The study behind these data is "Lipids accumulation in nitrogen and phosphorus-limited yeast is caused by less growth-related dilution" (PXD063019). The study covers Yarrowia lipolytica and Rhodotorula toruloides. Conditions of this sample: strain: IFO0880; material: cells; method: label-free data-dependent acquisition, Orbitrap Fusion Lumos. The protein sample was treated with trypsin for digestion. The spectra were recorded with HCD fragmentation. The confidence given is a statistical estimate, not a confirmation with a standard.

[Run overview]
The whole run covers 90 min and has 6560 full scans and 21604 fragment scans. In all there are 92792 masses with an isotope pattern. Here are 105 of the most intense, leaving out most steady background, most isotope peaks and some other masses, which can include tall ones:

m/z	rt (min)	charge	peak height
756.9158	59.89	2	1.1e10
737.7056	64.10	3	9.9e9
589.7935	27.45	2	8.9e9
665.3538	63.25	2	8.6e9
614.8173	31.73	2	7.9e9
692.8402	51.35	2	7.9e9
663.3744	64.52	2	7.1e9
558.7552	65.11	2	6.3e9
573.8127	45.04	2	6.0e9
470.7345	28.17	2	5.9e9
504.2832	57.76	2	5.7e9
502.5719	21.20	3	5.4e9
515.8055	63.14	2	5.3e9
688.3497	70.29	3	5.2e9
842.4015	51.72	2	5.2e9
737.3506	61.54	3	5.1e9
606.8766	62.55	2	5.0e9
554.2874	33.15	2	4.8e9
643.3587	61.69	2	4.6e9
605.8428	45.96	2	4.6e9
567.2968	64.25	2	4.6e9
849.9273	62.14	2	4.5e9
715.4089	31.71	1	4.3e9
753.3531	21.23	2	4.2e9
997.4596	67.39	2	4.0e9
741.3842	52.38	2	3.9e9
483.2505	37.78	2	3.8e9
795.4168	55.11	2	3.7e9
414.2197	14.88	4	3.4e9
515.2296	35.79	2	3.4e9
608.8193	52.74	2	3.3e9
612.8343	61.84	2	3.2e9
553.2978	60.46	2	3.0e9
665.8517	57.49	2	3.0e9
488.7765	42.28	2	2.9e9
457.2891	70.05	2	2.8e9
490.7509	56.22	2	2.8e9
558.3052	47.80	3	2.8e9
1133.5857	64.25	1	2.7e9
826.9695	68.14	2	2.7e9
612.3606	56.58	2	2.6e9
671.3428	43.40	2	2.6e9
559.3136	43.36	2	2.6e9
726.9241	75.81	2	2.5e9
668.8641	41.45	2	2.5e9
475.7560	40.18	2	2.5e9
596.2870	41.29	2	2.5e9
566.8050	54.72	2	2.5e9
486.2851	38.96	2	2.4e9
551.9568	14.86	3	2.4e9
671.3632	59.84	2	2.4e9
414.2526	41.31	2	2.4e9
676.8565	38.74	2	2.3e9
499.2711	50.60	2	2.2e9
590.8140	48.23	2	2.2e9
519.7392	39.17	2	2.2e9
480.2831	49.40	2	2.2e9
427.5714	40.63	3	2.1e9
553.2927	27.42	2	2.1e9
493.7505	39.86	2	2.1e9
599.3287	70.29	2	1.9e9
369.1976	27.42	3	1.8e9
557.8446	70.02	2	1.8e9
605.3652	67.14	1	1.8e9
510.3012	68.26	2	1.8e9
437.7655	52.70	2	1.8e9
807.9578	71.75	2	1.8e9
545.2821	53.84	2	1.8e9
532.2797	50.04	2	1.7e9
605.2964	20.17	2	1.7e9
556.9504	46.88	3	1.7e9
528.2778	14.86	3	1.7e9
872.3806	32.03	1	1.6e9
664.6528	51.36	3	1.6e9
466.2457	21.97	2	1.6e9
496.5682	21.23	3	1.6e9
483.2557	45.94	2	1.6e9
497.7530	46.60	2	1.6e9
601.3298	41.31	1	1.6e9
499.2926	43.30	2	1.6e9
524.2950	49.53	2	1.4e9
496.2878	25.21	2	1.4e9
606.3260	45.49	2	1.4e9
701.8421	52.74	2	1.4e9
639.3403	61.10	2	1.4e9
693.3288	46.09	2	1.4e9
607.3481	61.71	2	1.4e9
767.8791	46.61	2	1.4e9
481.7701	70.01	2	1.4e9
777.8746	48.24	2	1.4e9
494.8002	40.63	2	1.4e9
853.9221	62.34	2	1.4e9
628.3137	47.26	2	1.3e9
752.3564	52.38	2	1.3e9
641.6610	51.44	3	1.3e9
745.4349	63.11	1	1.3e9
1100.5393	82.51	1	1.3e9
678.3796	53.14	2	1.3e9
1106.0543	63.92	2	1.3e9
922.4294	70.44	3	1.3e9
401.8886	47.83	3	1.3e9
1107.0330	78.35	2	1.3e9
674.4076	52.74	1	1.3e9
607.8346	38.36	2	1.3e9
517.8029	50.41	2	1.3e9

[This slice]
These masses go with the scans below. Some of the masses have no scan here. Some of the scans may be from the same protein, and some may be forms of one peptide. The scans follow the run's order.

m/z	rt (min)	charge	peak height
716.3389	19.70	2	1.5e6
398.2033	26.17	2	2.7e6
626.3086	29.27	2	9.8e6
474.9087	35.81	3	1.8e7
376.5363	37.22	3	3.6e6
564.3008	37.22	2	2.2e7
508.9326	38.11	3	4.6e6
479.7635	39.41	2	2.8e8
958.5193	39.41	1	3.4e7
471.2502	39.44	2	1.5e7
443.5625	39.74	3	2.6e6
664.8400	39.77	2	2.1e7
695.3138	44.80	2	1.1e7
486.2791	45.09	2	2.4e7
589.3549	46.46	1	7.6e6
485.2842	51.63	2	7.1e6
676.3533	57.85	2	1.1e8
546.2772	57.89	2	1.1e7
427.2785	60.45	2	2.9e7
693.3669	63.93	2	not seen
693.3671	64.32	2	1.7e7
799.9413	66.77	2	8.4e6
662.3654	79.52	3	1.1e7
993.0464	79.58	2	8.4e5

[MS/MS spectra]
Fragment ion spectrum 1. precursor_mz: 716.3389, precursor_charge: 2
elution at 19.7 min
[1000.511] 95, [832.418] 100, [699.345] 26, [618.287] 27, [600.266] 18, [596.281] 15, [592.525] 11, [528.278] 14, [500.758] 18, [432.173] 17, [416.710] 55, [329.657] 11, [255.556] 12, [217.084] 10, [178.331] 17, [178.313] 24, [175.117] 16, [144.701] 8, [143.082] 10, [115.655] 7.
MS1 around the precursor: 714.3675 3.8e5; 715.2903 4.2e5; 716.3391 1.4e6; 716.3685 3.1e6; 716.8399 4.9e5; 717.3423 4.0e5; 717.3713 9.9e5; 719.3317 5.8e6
Candidate: AASDSPAPPTTSSSR - 90%
Peak annotations:
ion	m/z
b2	143.082
y1	175.117
y8++	416.710
b5	432.173
y10++	500.758
b7	600.266
y8	832.418
y10	1000.511

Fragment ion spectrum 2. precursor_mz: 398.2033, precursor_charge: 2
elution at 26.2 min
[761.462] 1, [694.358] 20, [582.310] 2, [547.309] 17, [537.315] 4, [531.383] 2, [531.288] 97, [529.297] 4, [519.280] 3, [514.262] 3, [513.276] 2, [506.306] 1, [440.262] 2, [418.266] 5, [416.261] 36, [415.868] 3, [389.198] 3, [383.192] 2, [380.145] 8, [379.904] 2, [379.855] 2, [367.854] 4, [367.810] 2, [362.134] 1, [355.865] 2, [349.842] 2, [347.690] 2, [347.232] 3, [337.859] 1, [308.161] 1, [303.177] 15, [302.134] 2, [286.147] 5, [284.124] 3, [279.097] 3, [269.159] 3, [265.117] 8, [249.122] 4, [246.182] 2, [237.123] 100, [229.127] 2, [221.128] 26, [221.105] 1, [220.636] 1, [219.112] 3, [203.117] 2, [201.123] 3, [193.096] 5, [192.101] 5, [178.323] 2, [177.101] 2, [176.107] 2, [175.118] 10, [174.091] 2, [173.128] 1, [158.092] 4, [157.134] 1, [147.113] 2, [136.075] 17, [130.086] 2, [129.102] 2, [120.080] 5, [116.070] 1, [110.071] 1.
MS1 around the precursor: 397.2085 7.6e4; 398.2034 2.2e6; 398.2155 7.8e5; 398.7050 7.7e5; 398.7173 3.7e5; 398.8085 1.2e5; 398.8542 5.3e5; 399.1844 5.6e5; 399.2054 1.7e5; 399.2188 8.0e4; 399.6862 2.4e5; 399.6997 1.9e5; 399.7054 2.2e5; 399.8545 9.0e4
Candidate: TYDLGAR - 90%
Peak annotations:
ion	m/z
Y immonium	136.075
y1-NH3	158.092
y1	175.118
y2-NH3	229.127
a2	237.123
b2	265.117
int(YD)	279.097
y3-NH3	286.147
y3	303.177
b3-H2O	362.134
b3	380.145
parent-H2O++	389.198
y4	416.261
y5-H2O	513.276
y5-NH3	514.262
y5	531.288

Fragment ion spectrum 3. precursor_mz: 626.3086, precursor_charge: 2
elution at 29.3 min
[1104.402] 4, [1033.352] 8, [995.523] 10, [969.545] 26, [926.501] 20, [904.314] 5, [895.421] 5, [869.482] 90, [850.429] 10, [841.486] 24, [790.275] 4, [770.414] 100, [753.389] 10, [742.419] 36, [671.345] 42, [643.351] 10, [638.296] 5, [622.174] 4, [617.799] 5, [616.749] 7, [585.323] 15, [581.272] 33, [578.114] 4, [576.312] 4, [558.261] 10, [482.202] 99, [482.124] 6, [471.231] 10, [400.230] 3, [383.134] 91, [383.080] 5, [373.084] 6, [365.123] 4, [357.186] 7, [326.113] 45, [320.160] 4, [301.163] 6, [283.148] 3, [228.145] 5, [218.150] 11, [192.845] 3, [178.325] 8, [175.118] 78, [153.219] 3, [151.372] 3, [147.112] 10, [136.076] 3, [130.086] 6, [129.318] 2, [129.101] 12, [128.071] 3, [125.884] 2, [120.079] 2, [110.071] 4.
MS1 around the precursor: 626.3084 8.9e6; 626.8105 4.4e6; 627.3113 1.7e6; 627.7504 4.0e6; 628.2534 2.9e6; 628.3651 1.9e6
Candidate: RAENSLVVGC[Trioxidation]R - 90%
Peak annotations:
ion	m/z
y1	175.118
b2	228.145
y2	326.113
b3	357.186
y3-H2O	365.123
y3	383.134
b4	471.231
y4	482.202
b5	558.261
y5	581.272
parent-NH3++	617.799
a6	643.351
b6	671.345
a7	742.419
b7-NH3	753.389
b7	770.414
a8	841.486
b8	869.482
y8	895.421
b9	926.501

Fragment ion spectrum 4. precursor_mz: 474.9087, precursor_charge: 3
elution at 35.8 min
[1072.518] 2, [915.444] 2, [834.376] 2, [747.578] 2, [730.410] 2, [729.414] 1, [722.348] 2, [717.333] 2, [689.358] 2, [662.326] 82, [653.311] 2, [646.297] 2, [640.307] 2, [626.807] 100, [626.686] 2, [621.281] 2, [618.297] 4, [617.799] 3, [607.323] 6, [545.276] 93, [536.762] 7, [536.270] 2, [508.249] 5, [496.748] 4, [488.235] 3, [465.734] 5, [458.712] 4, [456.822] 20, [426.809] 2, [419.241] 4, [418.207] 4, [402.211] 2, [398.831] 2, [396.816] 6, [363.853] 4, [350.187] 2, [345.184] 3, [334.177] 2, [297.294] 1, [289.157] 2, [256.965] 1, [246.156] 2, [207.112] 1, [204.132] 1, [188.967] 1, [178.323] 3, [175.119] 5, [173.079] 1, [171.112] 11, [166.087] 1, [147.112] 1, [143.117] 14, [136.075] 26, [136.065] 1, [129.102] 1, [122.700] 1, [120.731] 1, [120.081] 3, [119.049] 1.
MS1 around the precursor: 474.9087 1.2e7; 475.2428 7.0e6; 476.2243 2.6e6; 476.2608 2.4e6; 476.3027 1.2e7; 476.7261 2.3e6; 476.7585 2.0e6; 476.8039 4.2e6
Candidate: VAYPNRDSTPFR - 99%
Peak annotations:
ion	m/z
F immonium	120.081
Y immonium	136.075
a2	143.117
b2	171.112
y1	175.119
b3	334.177
y9+++	363.853
y3-NH3	402.211
y10+++	418.207
y3	419.241
y8-NH3++	488.235
y8++	496.748
y9-H2O++	536.270
y9-NH3++	536.762
b5	545.276
y5	607.323
y10-H2O++	617.799
y10-NH3++	618.297
y10++	626.807
y11++	662.326
y6	722.348
y9-NH3	1072.518

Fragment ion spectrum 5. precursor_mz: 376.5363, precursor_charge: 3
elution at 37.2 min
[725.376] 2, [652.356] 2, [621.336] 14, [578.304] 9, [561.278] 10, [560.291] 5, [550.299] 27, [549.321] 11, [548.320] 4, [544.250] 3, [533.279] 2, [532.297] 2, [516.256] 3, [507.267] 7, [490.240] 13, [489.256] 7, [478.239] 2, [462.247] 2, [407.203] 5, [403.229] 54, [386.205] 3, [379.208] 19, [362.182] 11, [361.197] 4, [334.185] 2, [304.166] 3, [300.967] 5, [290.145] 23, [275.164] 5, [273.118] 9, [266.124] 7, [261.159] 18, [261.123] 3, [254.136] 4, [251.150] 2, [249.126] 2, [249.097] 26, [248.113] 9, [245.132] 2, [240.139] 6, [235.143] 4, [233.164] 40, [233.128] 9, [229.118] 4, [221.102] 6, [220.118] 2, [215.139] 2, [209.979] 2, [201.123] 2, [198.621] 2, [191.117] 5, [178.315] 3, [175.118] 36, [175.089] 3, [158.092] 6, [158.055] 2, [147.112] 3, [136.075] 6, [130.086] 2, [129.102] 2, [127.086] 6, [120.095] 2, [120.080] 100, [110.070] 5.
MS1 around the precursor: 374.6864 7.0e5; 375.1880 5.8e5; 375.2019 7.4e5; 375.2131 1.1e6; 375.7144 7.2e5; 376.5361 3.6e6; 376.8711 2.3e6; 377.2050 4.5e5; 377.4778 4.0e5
Candidate: QHLQAFIDR - 99%
Peak annotations:
ion	m/z
H immonium	110.070
F immonium	120.080
y1-NH3	158.092
y1	175.118
int(ID-CO)	201.123
int(ID)	229.118
int(FI-CO)	233.164
b4-H2O++	245.132
b2-H2O	248.113
b2-NH3	249.097
int(HL)	251.150
b4++	254.136
int(FI)	261.159
b2	266.124
y2-NH3	273.118
y2	290.145
b3-H2O	361.197
b3-NH3	362.182
b3	379.208
y3-NH3	386.205
y3	403.229
b4-H2O	489.256
b4-NH3	490.240
b4	507.267
y4	550.299
b5-H2O	560.291
b5-NH3	561.278
b5	578.304
y5	621.336
b6	725.376

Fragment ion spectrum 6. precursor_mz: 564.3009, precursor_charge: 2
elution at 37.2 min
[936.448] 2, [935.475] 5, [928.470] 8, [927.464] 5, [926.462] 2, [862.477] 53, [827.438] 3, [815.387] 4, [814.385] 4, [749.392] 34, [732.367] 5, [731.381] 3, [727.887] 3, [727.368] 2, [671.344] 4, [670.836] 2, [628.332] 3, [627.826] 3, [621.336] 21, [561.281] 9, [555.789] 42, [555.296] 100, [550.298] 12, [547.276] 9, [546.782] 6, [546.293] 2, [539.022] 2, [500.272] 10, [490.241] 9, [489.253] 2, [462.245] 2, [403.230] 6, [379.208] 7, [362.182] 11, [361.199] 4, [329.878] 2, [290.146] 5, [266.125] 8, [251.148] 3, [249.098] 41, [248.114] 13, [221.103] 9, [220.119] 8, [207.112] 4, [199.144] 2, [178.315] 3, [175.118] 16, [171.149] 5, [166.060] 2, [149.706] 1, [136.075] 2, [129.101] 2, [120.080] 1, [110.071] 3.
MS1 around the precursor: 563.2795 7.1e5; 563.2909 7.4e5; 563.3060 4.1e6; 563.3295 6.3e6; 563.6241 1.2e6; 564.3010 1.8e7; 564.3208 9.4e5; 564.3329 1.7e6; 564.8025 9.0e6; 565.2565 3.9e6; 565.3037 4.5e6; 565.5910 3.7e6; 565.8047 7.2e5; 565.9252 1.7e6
The same neutral mass as scan 5, in a different charge state and at about the same time. The peaks in common include that scan's b2, b3, y1, y2, y3, y4 and y5.
Candidate: QHLQAFIDR - 99%
Peak annotations:
ion	m/z
H immonium	110.071
F immonium	120.080
y1	175.118
b2-H2O	248.114
b2-NH3	249.098
int(HL)	251.148
b2	266.125
y2	290.146
b3-H2O	361.199
b3-NH3	362.182
b3	379.208
y3	403.230
b4-H2O	489.253
b4-NH3	490.241
y8++	500.272
y4	550.298
parent-H2O++	555.296
parent-NH3++	555.789
b5-NH3	561.281
y5	621.336
y6-H2O	731.381
y6-NH3	732.367
y6	749.392
y7	862.477
b8-H2O	935.475
b8-NH3	936.448

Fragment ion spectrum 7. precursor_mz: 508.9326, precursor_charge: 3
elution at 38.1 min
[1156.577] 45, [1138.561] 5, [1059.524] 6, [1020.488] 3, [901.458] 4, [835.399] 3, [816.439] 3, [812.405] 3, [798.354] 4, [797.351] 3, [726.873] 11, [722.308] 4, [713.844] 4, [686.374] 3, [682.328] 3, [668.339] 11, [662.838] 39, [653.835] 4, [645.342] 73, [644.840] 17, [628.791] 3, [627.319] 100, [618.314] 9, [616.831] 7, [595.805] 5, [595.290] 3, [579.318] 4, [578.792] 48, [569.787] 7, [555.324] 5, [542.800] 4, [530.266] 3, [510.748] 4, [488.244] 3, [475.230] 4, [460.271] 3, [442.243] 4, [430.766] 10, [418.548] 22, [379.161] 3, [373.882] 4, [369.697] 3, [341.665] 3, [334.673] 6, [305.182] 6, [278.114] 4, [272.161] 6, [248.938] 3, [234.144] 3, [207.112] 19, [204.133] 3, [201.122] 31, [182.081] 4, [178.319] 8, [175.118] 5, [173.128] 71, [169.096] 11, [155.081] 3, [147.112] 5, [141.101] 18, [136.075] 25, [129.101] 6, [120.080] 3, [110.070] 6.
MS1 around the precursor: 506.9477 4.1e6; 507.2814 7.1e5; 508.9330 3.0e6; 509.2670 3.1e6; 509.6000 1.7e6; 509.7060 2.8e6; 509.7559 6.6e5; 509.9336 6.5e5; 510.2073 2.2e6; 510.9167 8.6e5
Candidate: TVAPPGTSQMLHASK - 99%
Peak annotations:
ion	m/z
H immonium	110.070
y1-H2O	129.101
int(AP-CO)	141.101
y1	147.112
int(PG)	155.081
int(AP)	169.096
a2	173.128
b2	201.122
y2	234.144
b3	272.161
y3	305.182
y12+++	418.548
y4	442.243
y10++	530.266
y5	555.324
y11-H2O++	569.787
y11++	578.792
y12-H2O++	618.314
y12++	627.319
y13-H2O++	653.835
y13++	662.838
y8	901.458
y10	1059.524
y11-H2O	1138.561
y11	1156.577

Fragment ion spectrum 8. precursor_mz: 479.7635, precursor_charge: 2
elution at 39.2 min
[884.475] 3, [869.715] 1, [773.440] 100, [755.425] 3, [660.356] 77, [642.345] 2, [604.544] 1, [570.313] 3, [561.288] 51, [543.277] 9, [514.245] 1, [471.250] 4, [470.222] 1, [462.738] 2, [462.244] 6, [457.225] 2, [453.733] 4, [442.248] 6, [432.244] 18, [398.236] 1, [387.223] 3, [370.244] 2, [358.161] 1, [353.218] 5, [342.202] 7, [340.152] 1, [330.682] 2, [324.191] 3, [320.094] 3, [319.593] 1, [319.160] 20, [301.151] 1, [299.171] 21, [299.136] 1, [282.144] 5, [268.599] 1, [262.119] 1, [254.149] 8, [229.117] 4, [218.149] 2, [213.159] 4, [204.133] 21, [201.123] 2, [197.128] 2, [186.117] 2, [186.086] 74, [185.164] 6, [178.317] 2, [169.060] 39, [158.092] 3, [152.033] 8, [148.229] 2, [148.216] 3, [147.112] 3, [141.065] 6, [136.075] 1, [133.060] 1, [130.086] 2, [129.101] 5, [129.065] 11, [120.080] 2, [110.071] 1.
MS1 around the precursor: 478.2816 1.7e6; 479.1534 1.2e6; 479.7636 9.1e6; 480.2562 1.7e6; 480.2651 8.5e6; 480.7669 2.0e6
Candidate: GQLVEIDGK - 99%
Peak annotations:
ion	m/z
y1-H2O	129.101
y1-NH3	130.086
y1	147.112
a2	158.092
b2-NH3	169.060
int(LV-CO)	185.164
b2	186.086
int(VE-CO)	201.123
y2	204.133
int(LV)	213.159
int(VE)	229.117
b3-NH3	282.144
b3	299.171
y3-H2O	301.151
y3	319.160
int(LVE-H2O)	324.191
y6++	330.682
int(EID-H2O)	340.152
int(LVE)	342.202
int(EID)	358.161
a4	370.244
y7++	387.223
b4	398.236
y4	432.244
y8-H2O++	442.248
int(VEID)	457.225
parent-NH3++	471.250
y5-H2O	543.277
y5	561.288
y6-H2O	642.345
y6	660.356
y7-H2O	755.425
y7	773.440
y8-NH3	884.475

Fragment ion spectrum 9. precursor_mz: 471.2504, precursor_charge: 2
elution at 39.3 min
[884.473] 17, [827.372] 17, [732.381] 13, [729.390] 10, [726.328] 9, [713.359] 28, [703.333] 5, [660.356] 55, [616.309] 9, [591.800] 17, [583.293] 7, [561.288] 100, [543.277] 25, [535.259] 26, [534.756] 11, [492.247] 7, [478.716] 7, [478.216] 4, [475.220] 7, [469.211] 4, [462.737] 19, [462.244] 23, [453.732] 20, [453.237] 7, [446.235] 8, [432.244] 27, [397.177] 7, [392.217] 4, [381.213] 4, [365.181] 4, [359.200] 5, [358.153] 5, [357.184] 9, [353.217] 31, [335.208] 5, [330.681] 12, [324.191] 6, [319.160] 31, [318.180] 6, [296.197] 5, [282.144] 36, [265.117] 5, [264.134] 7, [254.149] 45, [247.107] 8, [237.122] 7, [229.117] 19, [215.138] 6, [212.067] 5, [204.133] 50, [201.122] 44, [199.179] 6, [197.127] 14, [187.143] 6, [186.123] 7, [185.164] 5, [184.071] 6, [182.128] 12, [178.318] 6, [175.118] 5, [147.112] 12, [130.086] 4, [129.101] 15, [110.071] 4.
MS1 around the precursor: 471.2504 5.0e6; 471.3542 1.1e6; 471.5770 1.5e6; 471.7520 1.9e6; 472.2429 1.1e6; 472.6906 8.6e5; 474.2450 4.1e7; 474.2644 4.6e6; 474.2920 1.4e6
Against scan 8, this peptide measures about 17.03 Da lighter. Shared peaks include scan 8's y1, y2, y3, y4, y5, y6 and y6++. Shifted by that mass: that scan's b3 to 282.144, b4 to 381.213.
Candidate: GQ[Ammonia-loss]LVEIDGK - 70%; or something else - 30%
Peak annotations:
ion	m/z
y1-H2O	129.101
y1-NH3	130.086
y1	147.112
y2-H2O	186.123
int(VE-CO)	201.122
y2	204.133
int(VE)	229.117
a3	254.149
b3-H2O	264.134
b3-NH3	265.117
b3	282.144
y3	319.160
int(Q[Ammonia-loss]LV)	324.191
y6++	330.681
a4	353.217
b4	381.213
y4	432.244
parent-H2O++	462.244
parent-NH3++	462.737
b5-H2O	492.247
y5-H2O	543.277
y5	561.288
y6	660.356
y8	884.473

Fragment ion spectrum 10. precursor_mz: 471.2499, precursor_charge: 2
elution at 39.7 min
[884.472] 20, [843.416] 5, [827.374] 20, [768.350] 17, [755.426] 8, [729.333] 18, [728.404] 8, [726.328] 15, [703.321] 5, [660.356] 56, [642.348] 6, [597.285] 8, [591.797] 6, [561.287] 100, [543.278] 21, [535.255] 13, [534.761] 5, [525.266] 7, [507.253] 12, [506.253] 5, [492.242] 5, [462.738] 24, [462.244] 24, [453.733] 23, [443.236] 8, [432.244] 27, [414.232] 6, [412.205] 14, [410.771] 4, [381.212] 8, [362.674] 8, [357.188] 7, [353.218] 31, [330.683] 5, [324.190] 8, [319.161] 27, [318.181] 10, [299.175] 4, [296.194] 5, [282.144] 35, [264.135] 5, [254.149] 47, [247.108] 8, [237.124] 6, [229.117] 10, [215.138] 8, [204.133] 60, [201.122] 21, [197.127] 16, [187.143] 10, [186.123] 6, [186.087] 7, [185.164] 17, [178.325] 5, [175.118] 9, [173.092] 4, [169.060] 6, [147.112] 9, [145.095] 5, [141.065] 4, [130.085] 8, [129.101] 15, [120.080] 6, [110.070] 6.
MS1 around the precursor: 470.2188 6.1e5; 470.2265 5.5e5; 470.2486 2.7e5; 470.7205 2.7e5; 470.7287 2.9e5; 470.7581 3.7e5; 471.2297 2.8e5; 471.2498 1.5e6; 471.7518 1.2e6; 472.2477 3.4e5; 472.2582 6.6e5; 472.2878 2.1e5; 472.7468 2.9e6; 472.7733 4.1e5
Compared with scan 8, this peptide measures about 17.03 Da lighter. The peaks in common include scan 8's y1, y2, y3, y4, y5, y6 and y6++. Shifted by that mass: that scan's b2 to 169.060, b3 to 282.144, b4 to 381.212.
Candidate: GQ[Ammonia-loss]LVEIDGK - 65%; or something else - 35%
Peak annotations:
ion	m/z
y1-H2O	129.101
y1-NH3	130.085
a2	141.065
y1	147.112
b2	169.060
y2-H2O	186.123
int(VE-CO)	201.122
y2	204.133
int(VE)	229.117
a3	254.149
b3-H2O	264.135
b3	282.144
y3	319.161
int(Q[Ammonia-loss]LV)	324.190
y6++	330.683
a4	353.218
b4	381.212
y4-H2O	414.232
y4	432.244
parent-H2O++	462.244
parent-NH3++	462.738
b5-H2O	492.242
y5-H2O	543.278
y5	561.287
y6-H2O	642.348
y6	660.356
y7-H2O	755.426
y8	884.472

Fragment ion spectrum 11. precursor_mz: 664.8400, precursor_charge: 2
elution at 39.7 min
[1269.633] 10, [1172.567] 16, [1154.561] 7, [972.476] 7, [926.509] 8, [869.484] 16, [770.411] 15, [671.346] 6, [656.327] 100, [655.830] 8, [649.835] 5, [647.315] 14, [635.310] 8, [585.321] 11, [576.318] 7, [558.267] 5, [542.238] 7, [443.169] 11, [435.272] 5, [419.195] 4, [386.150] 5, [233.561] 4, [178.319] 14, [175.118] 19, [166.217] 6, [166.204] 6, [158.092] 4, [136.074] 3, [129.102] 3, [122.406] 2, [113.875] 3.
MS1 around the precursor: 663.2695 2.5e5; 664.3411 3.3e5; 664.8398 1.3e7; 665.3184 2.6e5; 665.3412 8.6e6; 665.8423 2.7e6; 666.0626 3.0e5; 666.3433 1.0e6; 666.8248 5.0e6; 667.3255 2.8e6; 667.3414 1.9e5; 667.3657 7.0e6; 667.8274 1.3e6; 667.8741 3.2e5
Against scan 3, the neutral mass is about 77.06 Da heavier. The peaks in common include that scan's b5, b6, b7, b8, b9 and y1. Shifted by that mass: that scan's y8 to 972.476.
Candidate: RAENSLVVGC[Nethylmaleimide]R - 99%
Peak annotations:
ion	m/z
y1-NH3	158.092
y1	175.118
y2-NH3	386.150
y3-NH3	443.169
y4-NH3	542.238
b5	558.267
parent-H2O++	655.830
parent-NH3++	656.327
b6	671.346
b7	770.411
b8	869.484
b9	926.509
y8	972.476
b10	1154.561
y10	1172.567

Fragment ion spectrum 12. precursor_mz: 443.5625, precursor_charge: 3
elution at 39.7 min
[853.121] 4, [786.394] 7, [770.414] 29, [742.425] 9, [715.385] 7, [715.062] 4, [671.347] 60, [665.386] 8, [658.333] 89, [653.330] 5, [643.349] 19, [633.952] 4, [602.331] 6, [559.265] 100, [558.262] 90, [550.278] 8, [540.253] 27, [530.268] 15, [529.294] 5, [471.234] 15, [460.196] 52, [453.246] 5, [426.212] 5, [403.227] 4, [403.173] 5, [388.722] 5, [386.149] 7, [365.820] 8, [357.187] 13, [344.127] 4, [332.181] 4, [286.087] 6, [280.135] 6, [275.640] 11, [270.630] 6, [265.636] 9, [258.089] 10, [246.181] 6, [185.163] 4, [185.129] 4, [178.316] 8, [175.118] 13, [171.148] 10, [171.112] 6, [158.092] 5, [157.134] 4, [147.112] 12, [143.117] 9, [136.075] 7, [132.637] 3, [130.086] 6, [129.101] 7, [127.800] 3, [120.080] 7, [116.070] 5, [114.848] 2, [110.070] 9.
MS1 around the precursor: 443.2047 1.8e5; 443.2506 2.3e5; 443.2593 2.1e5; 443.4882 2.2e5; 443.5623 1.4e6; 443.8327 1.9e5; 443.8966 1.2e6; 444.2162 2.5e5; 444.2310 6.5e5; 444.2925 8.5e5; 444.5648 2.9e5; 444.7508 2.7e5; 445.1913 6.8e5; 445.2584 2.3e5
Same neutral mass as scan 11, at another charge and at about the same time. The peaks in common include that scan's b5, b6, b7 and y1.
Candidate: RAENSLVVGC[Nethylmaleimide]R - 99%
Peak annotations:
ion	m/z
y1-NH3	158.092
y1	175.118
int(GC[Nethylmaleimide]-CO)	258.089
b5-H2O++	270.630
y4++	280.135
int(GC[Nethylmaleimide])	286.087
b3	357.187
y2-NH3	386.149
y2	403.173
y3	460.196
b4	471.234
a5	530.268
b5-H2O	540.253
b5	558.262
y4	559.265
a6	643.349
b6-H2O	653.330
y5	658.333
b6	671.347
a7	742.425
b7	770.414

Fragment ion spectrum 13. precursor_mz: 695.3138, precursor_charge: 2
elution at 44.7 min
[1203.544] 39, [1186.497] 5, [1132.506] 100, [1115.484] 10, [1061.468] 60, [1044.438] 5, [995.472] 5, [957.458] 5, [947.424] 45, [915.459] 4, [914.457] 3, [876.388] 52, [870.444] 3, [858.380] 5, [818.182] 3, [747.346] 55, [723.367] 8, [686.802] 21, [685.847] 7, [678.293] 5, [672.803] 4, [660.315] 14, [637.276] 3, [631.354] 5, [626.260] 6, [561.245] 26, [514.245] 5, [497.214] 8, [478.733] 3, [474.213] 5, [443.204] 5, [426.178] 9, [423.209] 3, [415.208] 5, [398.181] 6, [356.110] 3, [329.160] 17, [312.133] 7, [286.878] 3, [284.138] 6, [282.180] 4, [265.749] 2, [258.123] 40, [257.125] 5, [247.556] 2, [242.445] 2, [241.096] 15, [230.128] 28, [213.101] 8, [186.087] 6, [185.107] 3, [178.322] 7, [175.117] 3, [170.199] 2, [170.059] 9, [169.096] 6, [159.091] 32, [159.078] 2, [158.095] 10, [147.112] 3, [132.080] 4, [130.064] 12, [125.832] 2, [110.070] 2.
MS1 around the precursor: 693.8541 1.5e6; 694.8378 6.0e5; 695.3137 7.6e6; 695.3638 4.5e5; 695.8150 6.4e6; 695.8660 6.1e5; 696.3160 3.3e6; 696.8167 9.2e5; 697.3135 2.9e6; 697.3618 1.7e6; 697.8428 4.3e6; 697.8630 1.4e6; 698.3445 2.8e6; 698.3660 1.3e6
Candidate: WAANAESVSC[Nethylmaleimide]AR - 99%
Peak annotations:
ion	m/z
y1-NH3	158.095
W immonium	159.091
y1	175.117
int(AN)	186.087
a2	230.128
int(AAN)	257.125
b2	258.123
b3	329.160
a4	415.208
b4-NH3	426.178
b4	443.204
y3	474.213
b5-NH3	497.214
b5	514.245
y4	561.245
b6-NH3	626.260
y5	660.315
parent-NH3++	686.802
y6	747.346
y7-H2O	858.380
y7	876.388
y8	947.424
y9-NH3	1044.438
y9	1061.468
y10-NH3	1115.484
y10	1132.506
y11	1203.544

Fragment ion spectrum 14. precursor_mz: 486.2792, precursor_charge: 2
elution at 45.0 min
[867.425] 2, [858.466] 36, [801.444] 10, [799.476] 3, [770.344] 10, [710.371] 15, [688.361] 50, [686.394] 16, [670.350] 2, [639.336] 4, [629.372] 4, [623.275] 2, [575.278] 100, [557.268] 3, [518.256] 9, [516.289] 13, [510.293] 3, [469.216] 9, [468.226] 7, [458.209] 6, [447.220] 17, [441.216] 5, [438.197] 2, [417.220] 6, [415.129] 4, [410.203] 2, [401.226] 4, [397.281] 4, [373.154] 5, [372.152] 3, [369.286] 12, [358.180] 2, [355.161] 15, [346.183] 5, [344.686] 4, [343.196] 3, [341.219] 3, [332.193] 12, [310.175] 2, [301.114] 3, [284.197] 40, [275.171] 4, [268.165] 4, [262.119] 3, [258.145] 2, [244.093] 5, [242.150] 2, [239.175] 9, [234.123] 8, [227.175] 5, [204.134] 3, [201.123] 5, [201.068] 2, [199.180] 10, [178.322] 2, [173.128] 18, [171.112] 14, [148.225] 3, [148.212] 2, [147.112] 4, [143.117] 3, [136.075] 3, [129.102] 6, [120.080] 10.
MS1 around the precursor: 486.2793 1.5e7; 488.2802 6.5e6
Candidate: IGLIGAN[Deamidated]GAGK - 99%
Peak annotations:
ion	m/z
y1-H2O	129.102
a2	143.117
y1	147.112
b2	171.112
int(LI-CO)	199.180
y2	204.134
int(LI)	227.175
int(IGA)	242.150
int(GAN[Deamidated])	244.093
y3-NH3	258.145
y3	275.171
b3	284.197
int(GAN[Deamidated]G)	301.114
y4	332.193
int(GLIG)	341.219
y8++	344.686
a4	369.286
b4	397.281
y9++	401.226
y5	447.220
y6	518.256
y7	575.278
y8	688.361
y9	801.444
y10	858.466

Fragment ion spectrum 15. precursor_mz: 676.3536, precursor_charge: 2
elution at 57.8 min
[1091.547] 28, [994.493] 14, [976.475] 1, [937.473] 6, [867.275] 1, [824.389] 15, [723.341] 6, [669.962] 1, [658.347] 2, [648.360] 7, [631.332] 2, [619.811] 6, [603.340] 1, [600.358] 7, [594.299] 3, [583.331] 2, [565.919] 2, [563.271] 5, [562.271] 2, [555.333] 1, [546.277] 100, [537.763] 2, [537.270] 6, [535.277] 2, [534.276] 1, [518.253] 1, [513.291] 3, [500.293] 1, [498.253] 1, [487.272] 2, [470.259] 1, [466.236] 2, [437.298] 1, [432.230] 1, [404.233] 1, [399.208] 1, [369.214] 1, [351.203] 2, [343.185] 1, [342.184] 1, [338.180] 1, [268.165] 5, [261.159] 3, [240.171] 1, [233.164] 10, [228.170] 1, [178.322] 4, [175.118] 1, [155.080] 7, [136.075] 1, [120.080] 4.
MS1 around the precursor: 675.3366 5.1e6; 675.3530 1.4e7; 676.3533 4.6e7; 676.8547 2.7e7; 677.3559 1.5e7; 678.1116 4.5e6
Candidate: LFPGLTEQQYR - 99%
Peak annotations:
ion	m/z
F immonium	120.080
Y immonium	136.075
int(PG)	155.080
y1	175.118
a2	233.164
b2	261.159
int(PGL)	268.165
y2	338.180
int(PGLT)	369.214
y3	466.236
int(PGLTE)	498.253
y9-H2O++	537.270
y9-NH3++	537.763
y9++	546.277
y4	594.299
y10++	619.811
y5	723.341
y6	824.389
y7	937.473
y8-H2O	976.475
y8	994.493
y9	1091.547

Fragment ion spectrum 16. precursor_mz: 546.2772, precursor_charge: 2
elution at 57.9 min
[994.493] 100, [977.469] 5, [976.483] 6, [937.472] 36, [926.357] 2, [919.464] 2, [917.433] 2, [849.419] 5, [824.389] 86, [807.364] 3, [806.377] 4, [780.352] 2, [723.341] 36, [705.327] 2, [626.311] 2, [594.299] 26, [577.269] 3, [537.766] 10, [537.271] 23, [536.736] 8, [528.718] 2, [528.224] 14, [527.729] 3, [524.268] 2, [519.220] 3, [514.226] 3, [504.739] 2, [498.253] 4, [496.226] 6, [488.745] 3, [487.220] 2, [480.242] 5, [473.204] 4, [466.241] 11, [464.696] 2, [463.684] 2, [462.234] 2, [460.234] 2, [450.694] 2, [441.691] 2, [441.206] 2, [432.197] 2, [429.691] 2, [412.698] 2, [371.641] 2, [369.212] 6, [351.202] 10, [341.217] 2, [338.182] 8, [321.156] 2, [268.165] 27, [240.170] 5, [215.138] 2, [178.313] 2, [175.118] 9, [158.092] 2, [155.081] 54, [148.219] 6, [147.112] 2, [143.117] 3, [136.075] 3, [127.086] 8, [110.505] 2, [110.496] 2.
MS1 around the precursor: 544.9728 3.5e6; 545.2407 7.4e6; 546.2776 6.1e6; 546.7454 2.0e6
Relative to scan 15, the neutral mass is about 260.15 Da lighter. Shared peaks include that scan's y1, y2, y3, y4, y5, y6, y7 and y8.
Candidate: PGLTEQQYR - 99%
Peak annotations:
ion	m/z
a2	127.086
Y immonium	136.075
b2	155.081
y1-NH3	158.092
y1	175.118
int(LT)	215.138
a3	240.170
b3	268.165
y2-NH3	321.156
y2	338.182
a4	341.217
b4-H2O	351.202
b4	369.212
y6++	412.698
y7-H2O++	460.234
y3	466.241
b5-H2O	480.242
y8-H2O++	488.745
b5	498.253
parent-H2O++	537.271
parent-NH3++	537.766
y4-NH3	577.269
y4	594.299
b6	626.311
y5-H2O	705.327
y5	723.341
y6-H2O	806.377
y6-NH3	807.364
y6	824.389
b8	917.433
y7-H2O	919.464
y7	937.472
y8-H2O	976.483
y8-NH3	977.469
y8	994.493

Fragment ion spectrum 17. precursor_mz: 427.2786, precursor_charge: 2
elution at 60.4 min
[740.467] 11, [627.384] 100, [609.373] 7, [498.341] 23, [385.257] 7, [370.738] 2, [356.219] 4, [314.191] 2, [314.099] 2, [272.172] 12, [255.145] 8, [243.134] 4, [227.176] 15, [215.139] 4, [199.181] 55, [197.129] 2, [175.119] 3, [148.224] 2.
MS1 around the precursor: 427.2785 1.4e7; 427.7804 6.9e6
Candidate: LIEIIPR - 60%; or ILELLPR - 30%; or LLELLPR - 5%
Peak annotations for the first candidate:
ion	m/z
y1	175.119
a2	199.181
int(IE-CO)	215.139
b2	227.176
int(IE)	243.134
y2-NH3	255.145
y2	272.172
b3	356.219
y6++	370.738
y3	385.257
y4	498.341
y5-H2O	609.373
y5	627.384
y6	740.467

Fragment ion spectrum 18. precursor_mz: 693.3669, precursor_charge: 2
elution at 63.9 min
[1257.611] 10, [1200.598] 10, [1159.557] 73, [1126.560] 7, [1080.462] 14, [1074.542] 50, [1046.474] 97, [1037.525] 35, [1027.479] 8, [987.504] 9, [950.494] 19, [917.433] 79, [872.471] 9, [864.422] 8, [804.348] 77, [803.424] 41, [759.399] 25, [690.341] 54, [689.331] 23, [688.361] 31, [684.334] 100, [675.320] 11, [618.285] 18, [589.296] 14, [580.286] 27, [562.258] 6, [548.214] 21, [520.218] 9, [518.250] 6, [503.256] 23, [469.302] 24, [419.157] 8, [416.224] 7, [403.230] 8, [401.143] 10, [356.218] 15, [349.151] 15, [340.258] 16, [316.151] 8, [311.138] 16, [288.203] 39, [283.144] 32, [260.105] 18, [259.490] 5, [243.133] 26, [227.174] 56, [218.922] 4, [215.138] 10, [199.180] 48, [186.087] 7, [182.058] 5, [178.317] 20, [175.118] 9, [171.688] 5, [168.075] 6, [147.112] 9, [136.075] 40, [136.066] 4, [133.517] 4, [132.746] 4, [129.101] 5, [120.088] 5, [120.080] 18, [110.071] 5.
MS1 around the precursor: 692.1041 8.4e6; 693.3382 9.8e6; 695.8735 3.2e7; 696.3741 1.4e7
Candidate: LLIEIDADSGPSR - 99%
Peak annotations:
ion	m/z
y1	175.118
a2	199.180
int(IE-CO)	215.138
b2	227.174
int(IE)	243.133
b3	340.258
int(LIE)	356.218
y4	416.224
b4	469.302
y5	503.256
y11++	580.286
y6	618.285
y8	804.348
y9	917.433
y10	1046.474
y11	1159.557
Likely co-fragmented peptide: QGYSFLTADDIR, charge 2, m/z 693.34; its peaks: b2 186.087, y2 288.203, b3 349.151, y3 403.230, y5 589.296, y6 690.341, y7 803.424, y8 950.494, y9 1037.525, y11 1257.611

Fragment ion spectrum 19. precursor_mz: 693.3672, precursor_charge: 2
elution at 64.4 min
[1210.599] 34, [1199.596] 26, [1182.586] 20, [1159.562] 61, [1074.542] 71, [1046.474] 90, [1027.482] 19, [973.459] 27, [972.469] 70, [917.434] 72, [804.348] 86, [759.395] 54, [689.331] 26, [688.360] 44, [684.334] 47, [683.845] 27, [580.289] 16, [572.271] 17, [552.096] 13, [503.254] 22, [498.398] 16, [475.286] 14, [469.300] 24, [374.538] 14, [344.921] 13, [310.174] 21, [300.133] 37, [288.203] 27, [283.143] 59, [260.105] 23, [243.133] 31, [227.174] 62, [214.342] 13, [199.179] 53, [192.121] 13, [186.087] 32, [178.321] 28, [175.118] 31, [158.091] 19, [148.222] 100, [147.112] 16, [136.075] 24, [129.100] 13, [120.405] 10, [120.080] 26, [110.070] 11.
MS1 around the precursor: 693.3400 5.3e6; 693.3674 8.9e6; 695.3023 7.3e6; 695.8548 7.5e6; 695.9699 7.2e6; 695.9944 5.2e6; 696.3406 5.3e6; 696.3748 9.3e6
The same precursor as scan 18 and at about the same time. The peaks in common include scan 18's b4, y1, y5, y8, y9, y10, y11 and y11++.
Candidate: LLIEIDADSGPSR - 99%
Peak annotations:
ion	m/z
y1-NH3	158.091
y1	175.118
a2	199.179
b2	227.174
b4	469.300
y5	503.254
y11++	580.289
y7	689.331
y8	804.348
y9	917.434
y10	1046.474
y11	1159.562

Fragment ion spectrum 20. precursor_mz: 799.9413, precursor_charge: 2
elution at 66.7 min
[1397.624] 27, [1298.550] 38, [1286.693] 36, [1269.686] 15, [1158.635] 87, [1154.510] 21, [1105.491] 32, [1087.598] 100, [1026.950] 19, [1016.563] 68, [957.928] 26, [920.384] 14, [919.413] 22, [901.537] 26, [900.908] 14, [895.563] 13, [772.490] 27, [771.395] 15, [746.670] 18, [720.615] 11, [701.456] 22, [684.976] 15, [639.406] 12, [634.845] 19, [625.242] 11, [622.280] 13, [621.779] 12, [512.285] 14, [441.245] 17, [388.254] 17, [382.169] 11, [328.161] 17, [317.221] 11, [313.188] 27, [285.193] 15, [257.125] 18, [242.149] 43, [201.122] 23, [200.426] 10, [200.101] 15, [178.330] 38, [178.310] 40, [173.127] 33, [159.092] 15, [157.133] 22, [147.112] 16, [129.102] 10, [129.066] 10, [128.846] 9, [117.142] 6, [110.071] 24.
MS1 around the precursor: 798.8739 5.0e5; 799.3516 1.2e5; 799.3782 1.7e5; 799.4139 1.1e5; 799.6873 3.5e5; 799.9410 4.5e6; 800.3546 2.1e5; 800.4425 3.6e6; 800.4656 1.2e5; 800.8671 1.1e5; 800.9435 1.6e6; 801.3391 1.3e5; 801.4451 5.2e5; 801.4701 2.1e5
Candidate: ALGAQAADEASLIAAVK - 99%
Peak annotations:
ion	m/z
int(GA)	129.066
y1-H2O	129.102
y1	147.112
a2	157.133
int(SL-CO)	173.127
int(AQ)	200.101
int(SL)	201.122
b3	242.149
int(GAQ)	257.125
a4	285.193
b4	313.188
y3	317.221
int(GAQA)	328.161
y4	388.254
b5	441.245
b6	512.285
y13-H2O++	634.845
y7	701.456
y8	772.490
y9	901.537
y10	1016.563
y11	1087.598
y12	1158.635
y13	1286.693

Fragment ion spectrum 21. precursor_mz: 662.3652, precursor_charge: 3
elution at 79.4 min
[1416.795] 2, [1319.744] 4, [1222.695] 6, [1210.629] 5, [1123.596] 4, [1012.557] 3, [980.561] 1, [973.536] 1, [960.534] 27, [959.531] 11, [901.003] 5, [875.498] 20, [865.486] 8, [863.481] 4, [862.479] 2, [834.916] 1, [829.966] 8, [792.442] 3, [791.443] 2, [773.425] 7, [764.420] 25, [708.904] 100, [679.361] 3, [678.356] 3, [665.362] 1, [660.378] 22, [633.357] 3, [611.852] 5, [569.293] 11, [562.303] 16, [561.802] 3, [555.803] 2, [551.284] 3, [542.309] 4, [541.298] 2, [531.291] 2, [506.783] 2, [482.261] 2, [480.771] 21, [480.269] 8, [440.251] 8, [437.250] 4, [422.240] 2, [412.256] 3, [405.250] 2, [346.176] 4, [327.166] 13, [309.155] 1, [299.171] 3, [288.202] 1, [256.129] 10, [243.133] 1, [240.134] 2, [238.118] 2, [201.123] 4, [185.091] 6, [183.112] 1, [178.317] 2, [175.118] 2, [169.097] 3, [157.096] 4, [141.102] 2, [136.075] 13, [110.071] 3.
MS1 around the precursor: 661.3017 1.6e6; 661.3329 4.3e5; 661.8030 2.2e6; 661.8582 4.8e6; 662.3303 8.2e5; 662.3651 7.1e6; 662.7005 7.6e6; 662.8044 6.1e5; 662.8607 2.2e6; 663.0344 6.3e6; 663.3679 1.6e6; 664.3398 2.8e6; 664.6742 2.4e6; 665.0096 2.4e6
Candidate: SPAALEPPPLHPILDYVR - 99%
Peak annotations:
ion	m/z
H immonium	110.071
Y immonium	136.075
int(PA-CO)	141.102
a2	157.096
int(PA)	169.097
y1	175.118
b2	185.091
b3-H2O	238.118
int(PAA)	240.134
int(LE)	243.133
b3	256.129
a4	299.171
b4-H2O	309.155
b4	327.166
int(PPPL)	405.250
a5	412.256
b5-H2O	422.240
y3	437.250
b5	440.251
int(PAALE)	482.261
y8++	506.783
a6	541.298
int(PPPLH)	542.309
b6-H2O	551.284
b11++	555.803
b6	569.293
y10++	611.852
y17+++	633.357
y11++	660.378
y5	665.362
y12++	708.904
y13-H2O++	764.420
y13++	773.425
y14++	829.966
y15++	865.486
y7	875.498
y16++	901.003
b10	973.536
y8	1012.557
y10	1222.695
y11	1319.744
y12	1416.795

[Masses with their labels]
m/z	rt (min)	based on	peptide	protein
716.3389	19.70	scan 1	AASDSPAPPTTSSSR	Proteophosphoglycan ppg4 (A0A0K3C925)
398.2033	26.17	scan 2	TYDLGAR	Proteophosphoglycan ppg4 (A0A0K3C925)
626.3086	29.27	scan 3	RAENSLVVGC[Trioxidation]R	Saccharopine dehydrogenase [NADP(+), L-glutamate-forming] (A0A2T0A4G7)
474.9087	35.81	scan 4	VAYPNRDSTPFR	Saccharopine dehydrogenase [NADP(+), L-glutamate-forming] (A0A2T0A4G7)
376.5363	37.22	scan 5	QHLQAFIDR	Regulation oftranslational elongation-related protein (A0A511KNF5)
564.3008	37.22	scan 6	QHLQAFIDR	Regulation oftranslational elongation-related protein (A0A511KNF5)
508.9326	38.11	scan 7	TVAPPGTSQMLHASK	Proteophosphoglycan ppg4 (A0A0K3C925)
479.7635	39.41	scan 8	GQLVEIDGK	Saccharopine dehydrogenase [NADP(+), L-glutamate-forming] (A0A2T0A4G7)
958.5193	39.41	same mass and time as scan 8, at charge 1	GQLVEIDGK	Saccharopine dehydrogenase [NADP(+), L-glutamate-forming] (A0A2T0A4G7)
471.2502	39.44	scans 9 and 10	GQ[Ammonia-loss]LVEIDGK (uncertain)	Saccharopine dehydrogenase [NADP(+), L-glutamate-forming] (A0A2T0A4G7), if the peptide is right
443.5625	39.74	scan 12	RAENSLVVGC[Nethylmaleimide]R	Saccharopine dehydrogenase [NADP(+), L-glutamate-forming] (A0A2T0A4G7)
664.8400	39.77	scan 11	RAENSLVVGC[Nethylmaleimide]R	Saccharopine dehydrogenase [NADP(+), L-glutamate-forming] (A0A2T0A4G7)
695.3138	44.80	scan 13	WAANAESVSC[Nethylmaleimide]AR	Proteophosphoglycan ppg4 (A0A0K3C925)
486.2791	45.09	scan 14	IGLIGAN[Deamidated]GAGK	Regulation oftranslational elongation-related protein (A0A511KNF5)
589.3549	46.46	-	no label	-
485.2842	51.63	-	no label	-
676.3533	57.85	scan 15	LFPGLTEQQYR	Regulation oftranslational elongation-related protein (A0A511KNF5)
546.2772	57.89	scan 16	PGLTEQQYR	Regulation oftranslational elongation-related protein (A0A511KNF5)
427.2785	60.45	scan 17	LIEIIPR (I or L uncertain)	Proteophosphoglycan ppg4 (A0A0K3C925)
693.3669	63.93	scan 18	LLIEIDADSGPSR	Regulation oftranslational elongation-related protein (A0A511KNF5)
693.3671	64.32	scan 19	LLIEIDADSGPSR	Regulation oftranslational elongation-related protein (A0A511KNF5)
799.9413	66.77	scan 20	ALGAQAADEASLIAAVK	Saccharopine dehydrogenase [NADP(+), L-glutamate-forming] (A0A2T0A4G7)
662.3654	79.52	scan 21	SPAALEPPPLHPILDYVR	Proteophosphoglycan ppg4 (A0A0K3C925)
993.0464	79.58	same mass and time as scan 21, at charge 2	SPAALEPPPLHPILDYVR	Proteophosphoglycan ppg4 (A0A0K3C925)

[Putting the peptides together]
- Scans 1, 2, 7, 13, 17 and 21: 6 peptides of Proteophosphoglycan ppg4 (FGENESH: predicted gene_2.182, A0A0K3C925). These scans cover residues 57-71, 204-215, 277-291, 397-403, 899-905 and 1338-1355 of its 1787 residues.
- Scans 3, 4, 8, 11, 12 and 20: 4 peptides of Saccharopine dehydrogenase [NADP(+), L-glutamate-forming] (AAT19DRAFT_16833, A0A2T0A4G7). These scans cover residues 321-331, 491-499, 517-528 and 586-602 of its 750 residues. Scans 9 and 10 may belong here too.
- Scans 5, 6, 14, 15, 16, 18 and 19: 5 peptides of Regulation oftranslational elongation-related protein (Rt10032_c17g5927, A0A511KNF5). These scans cover residues 336-348, 477-485, 562-572 and 622-632 of its 752 residues.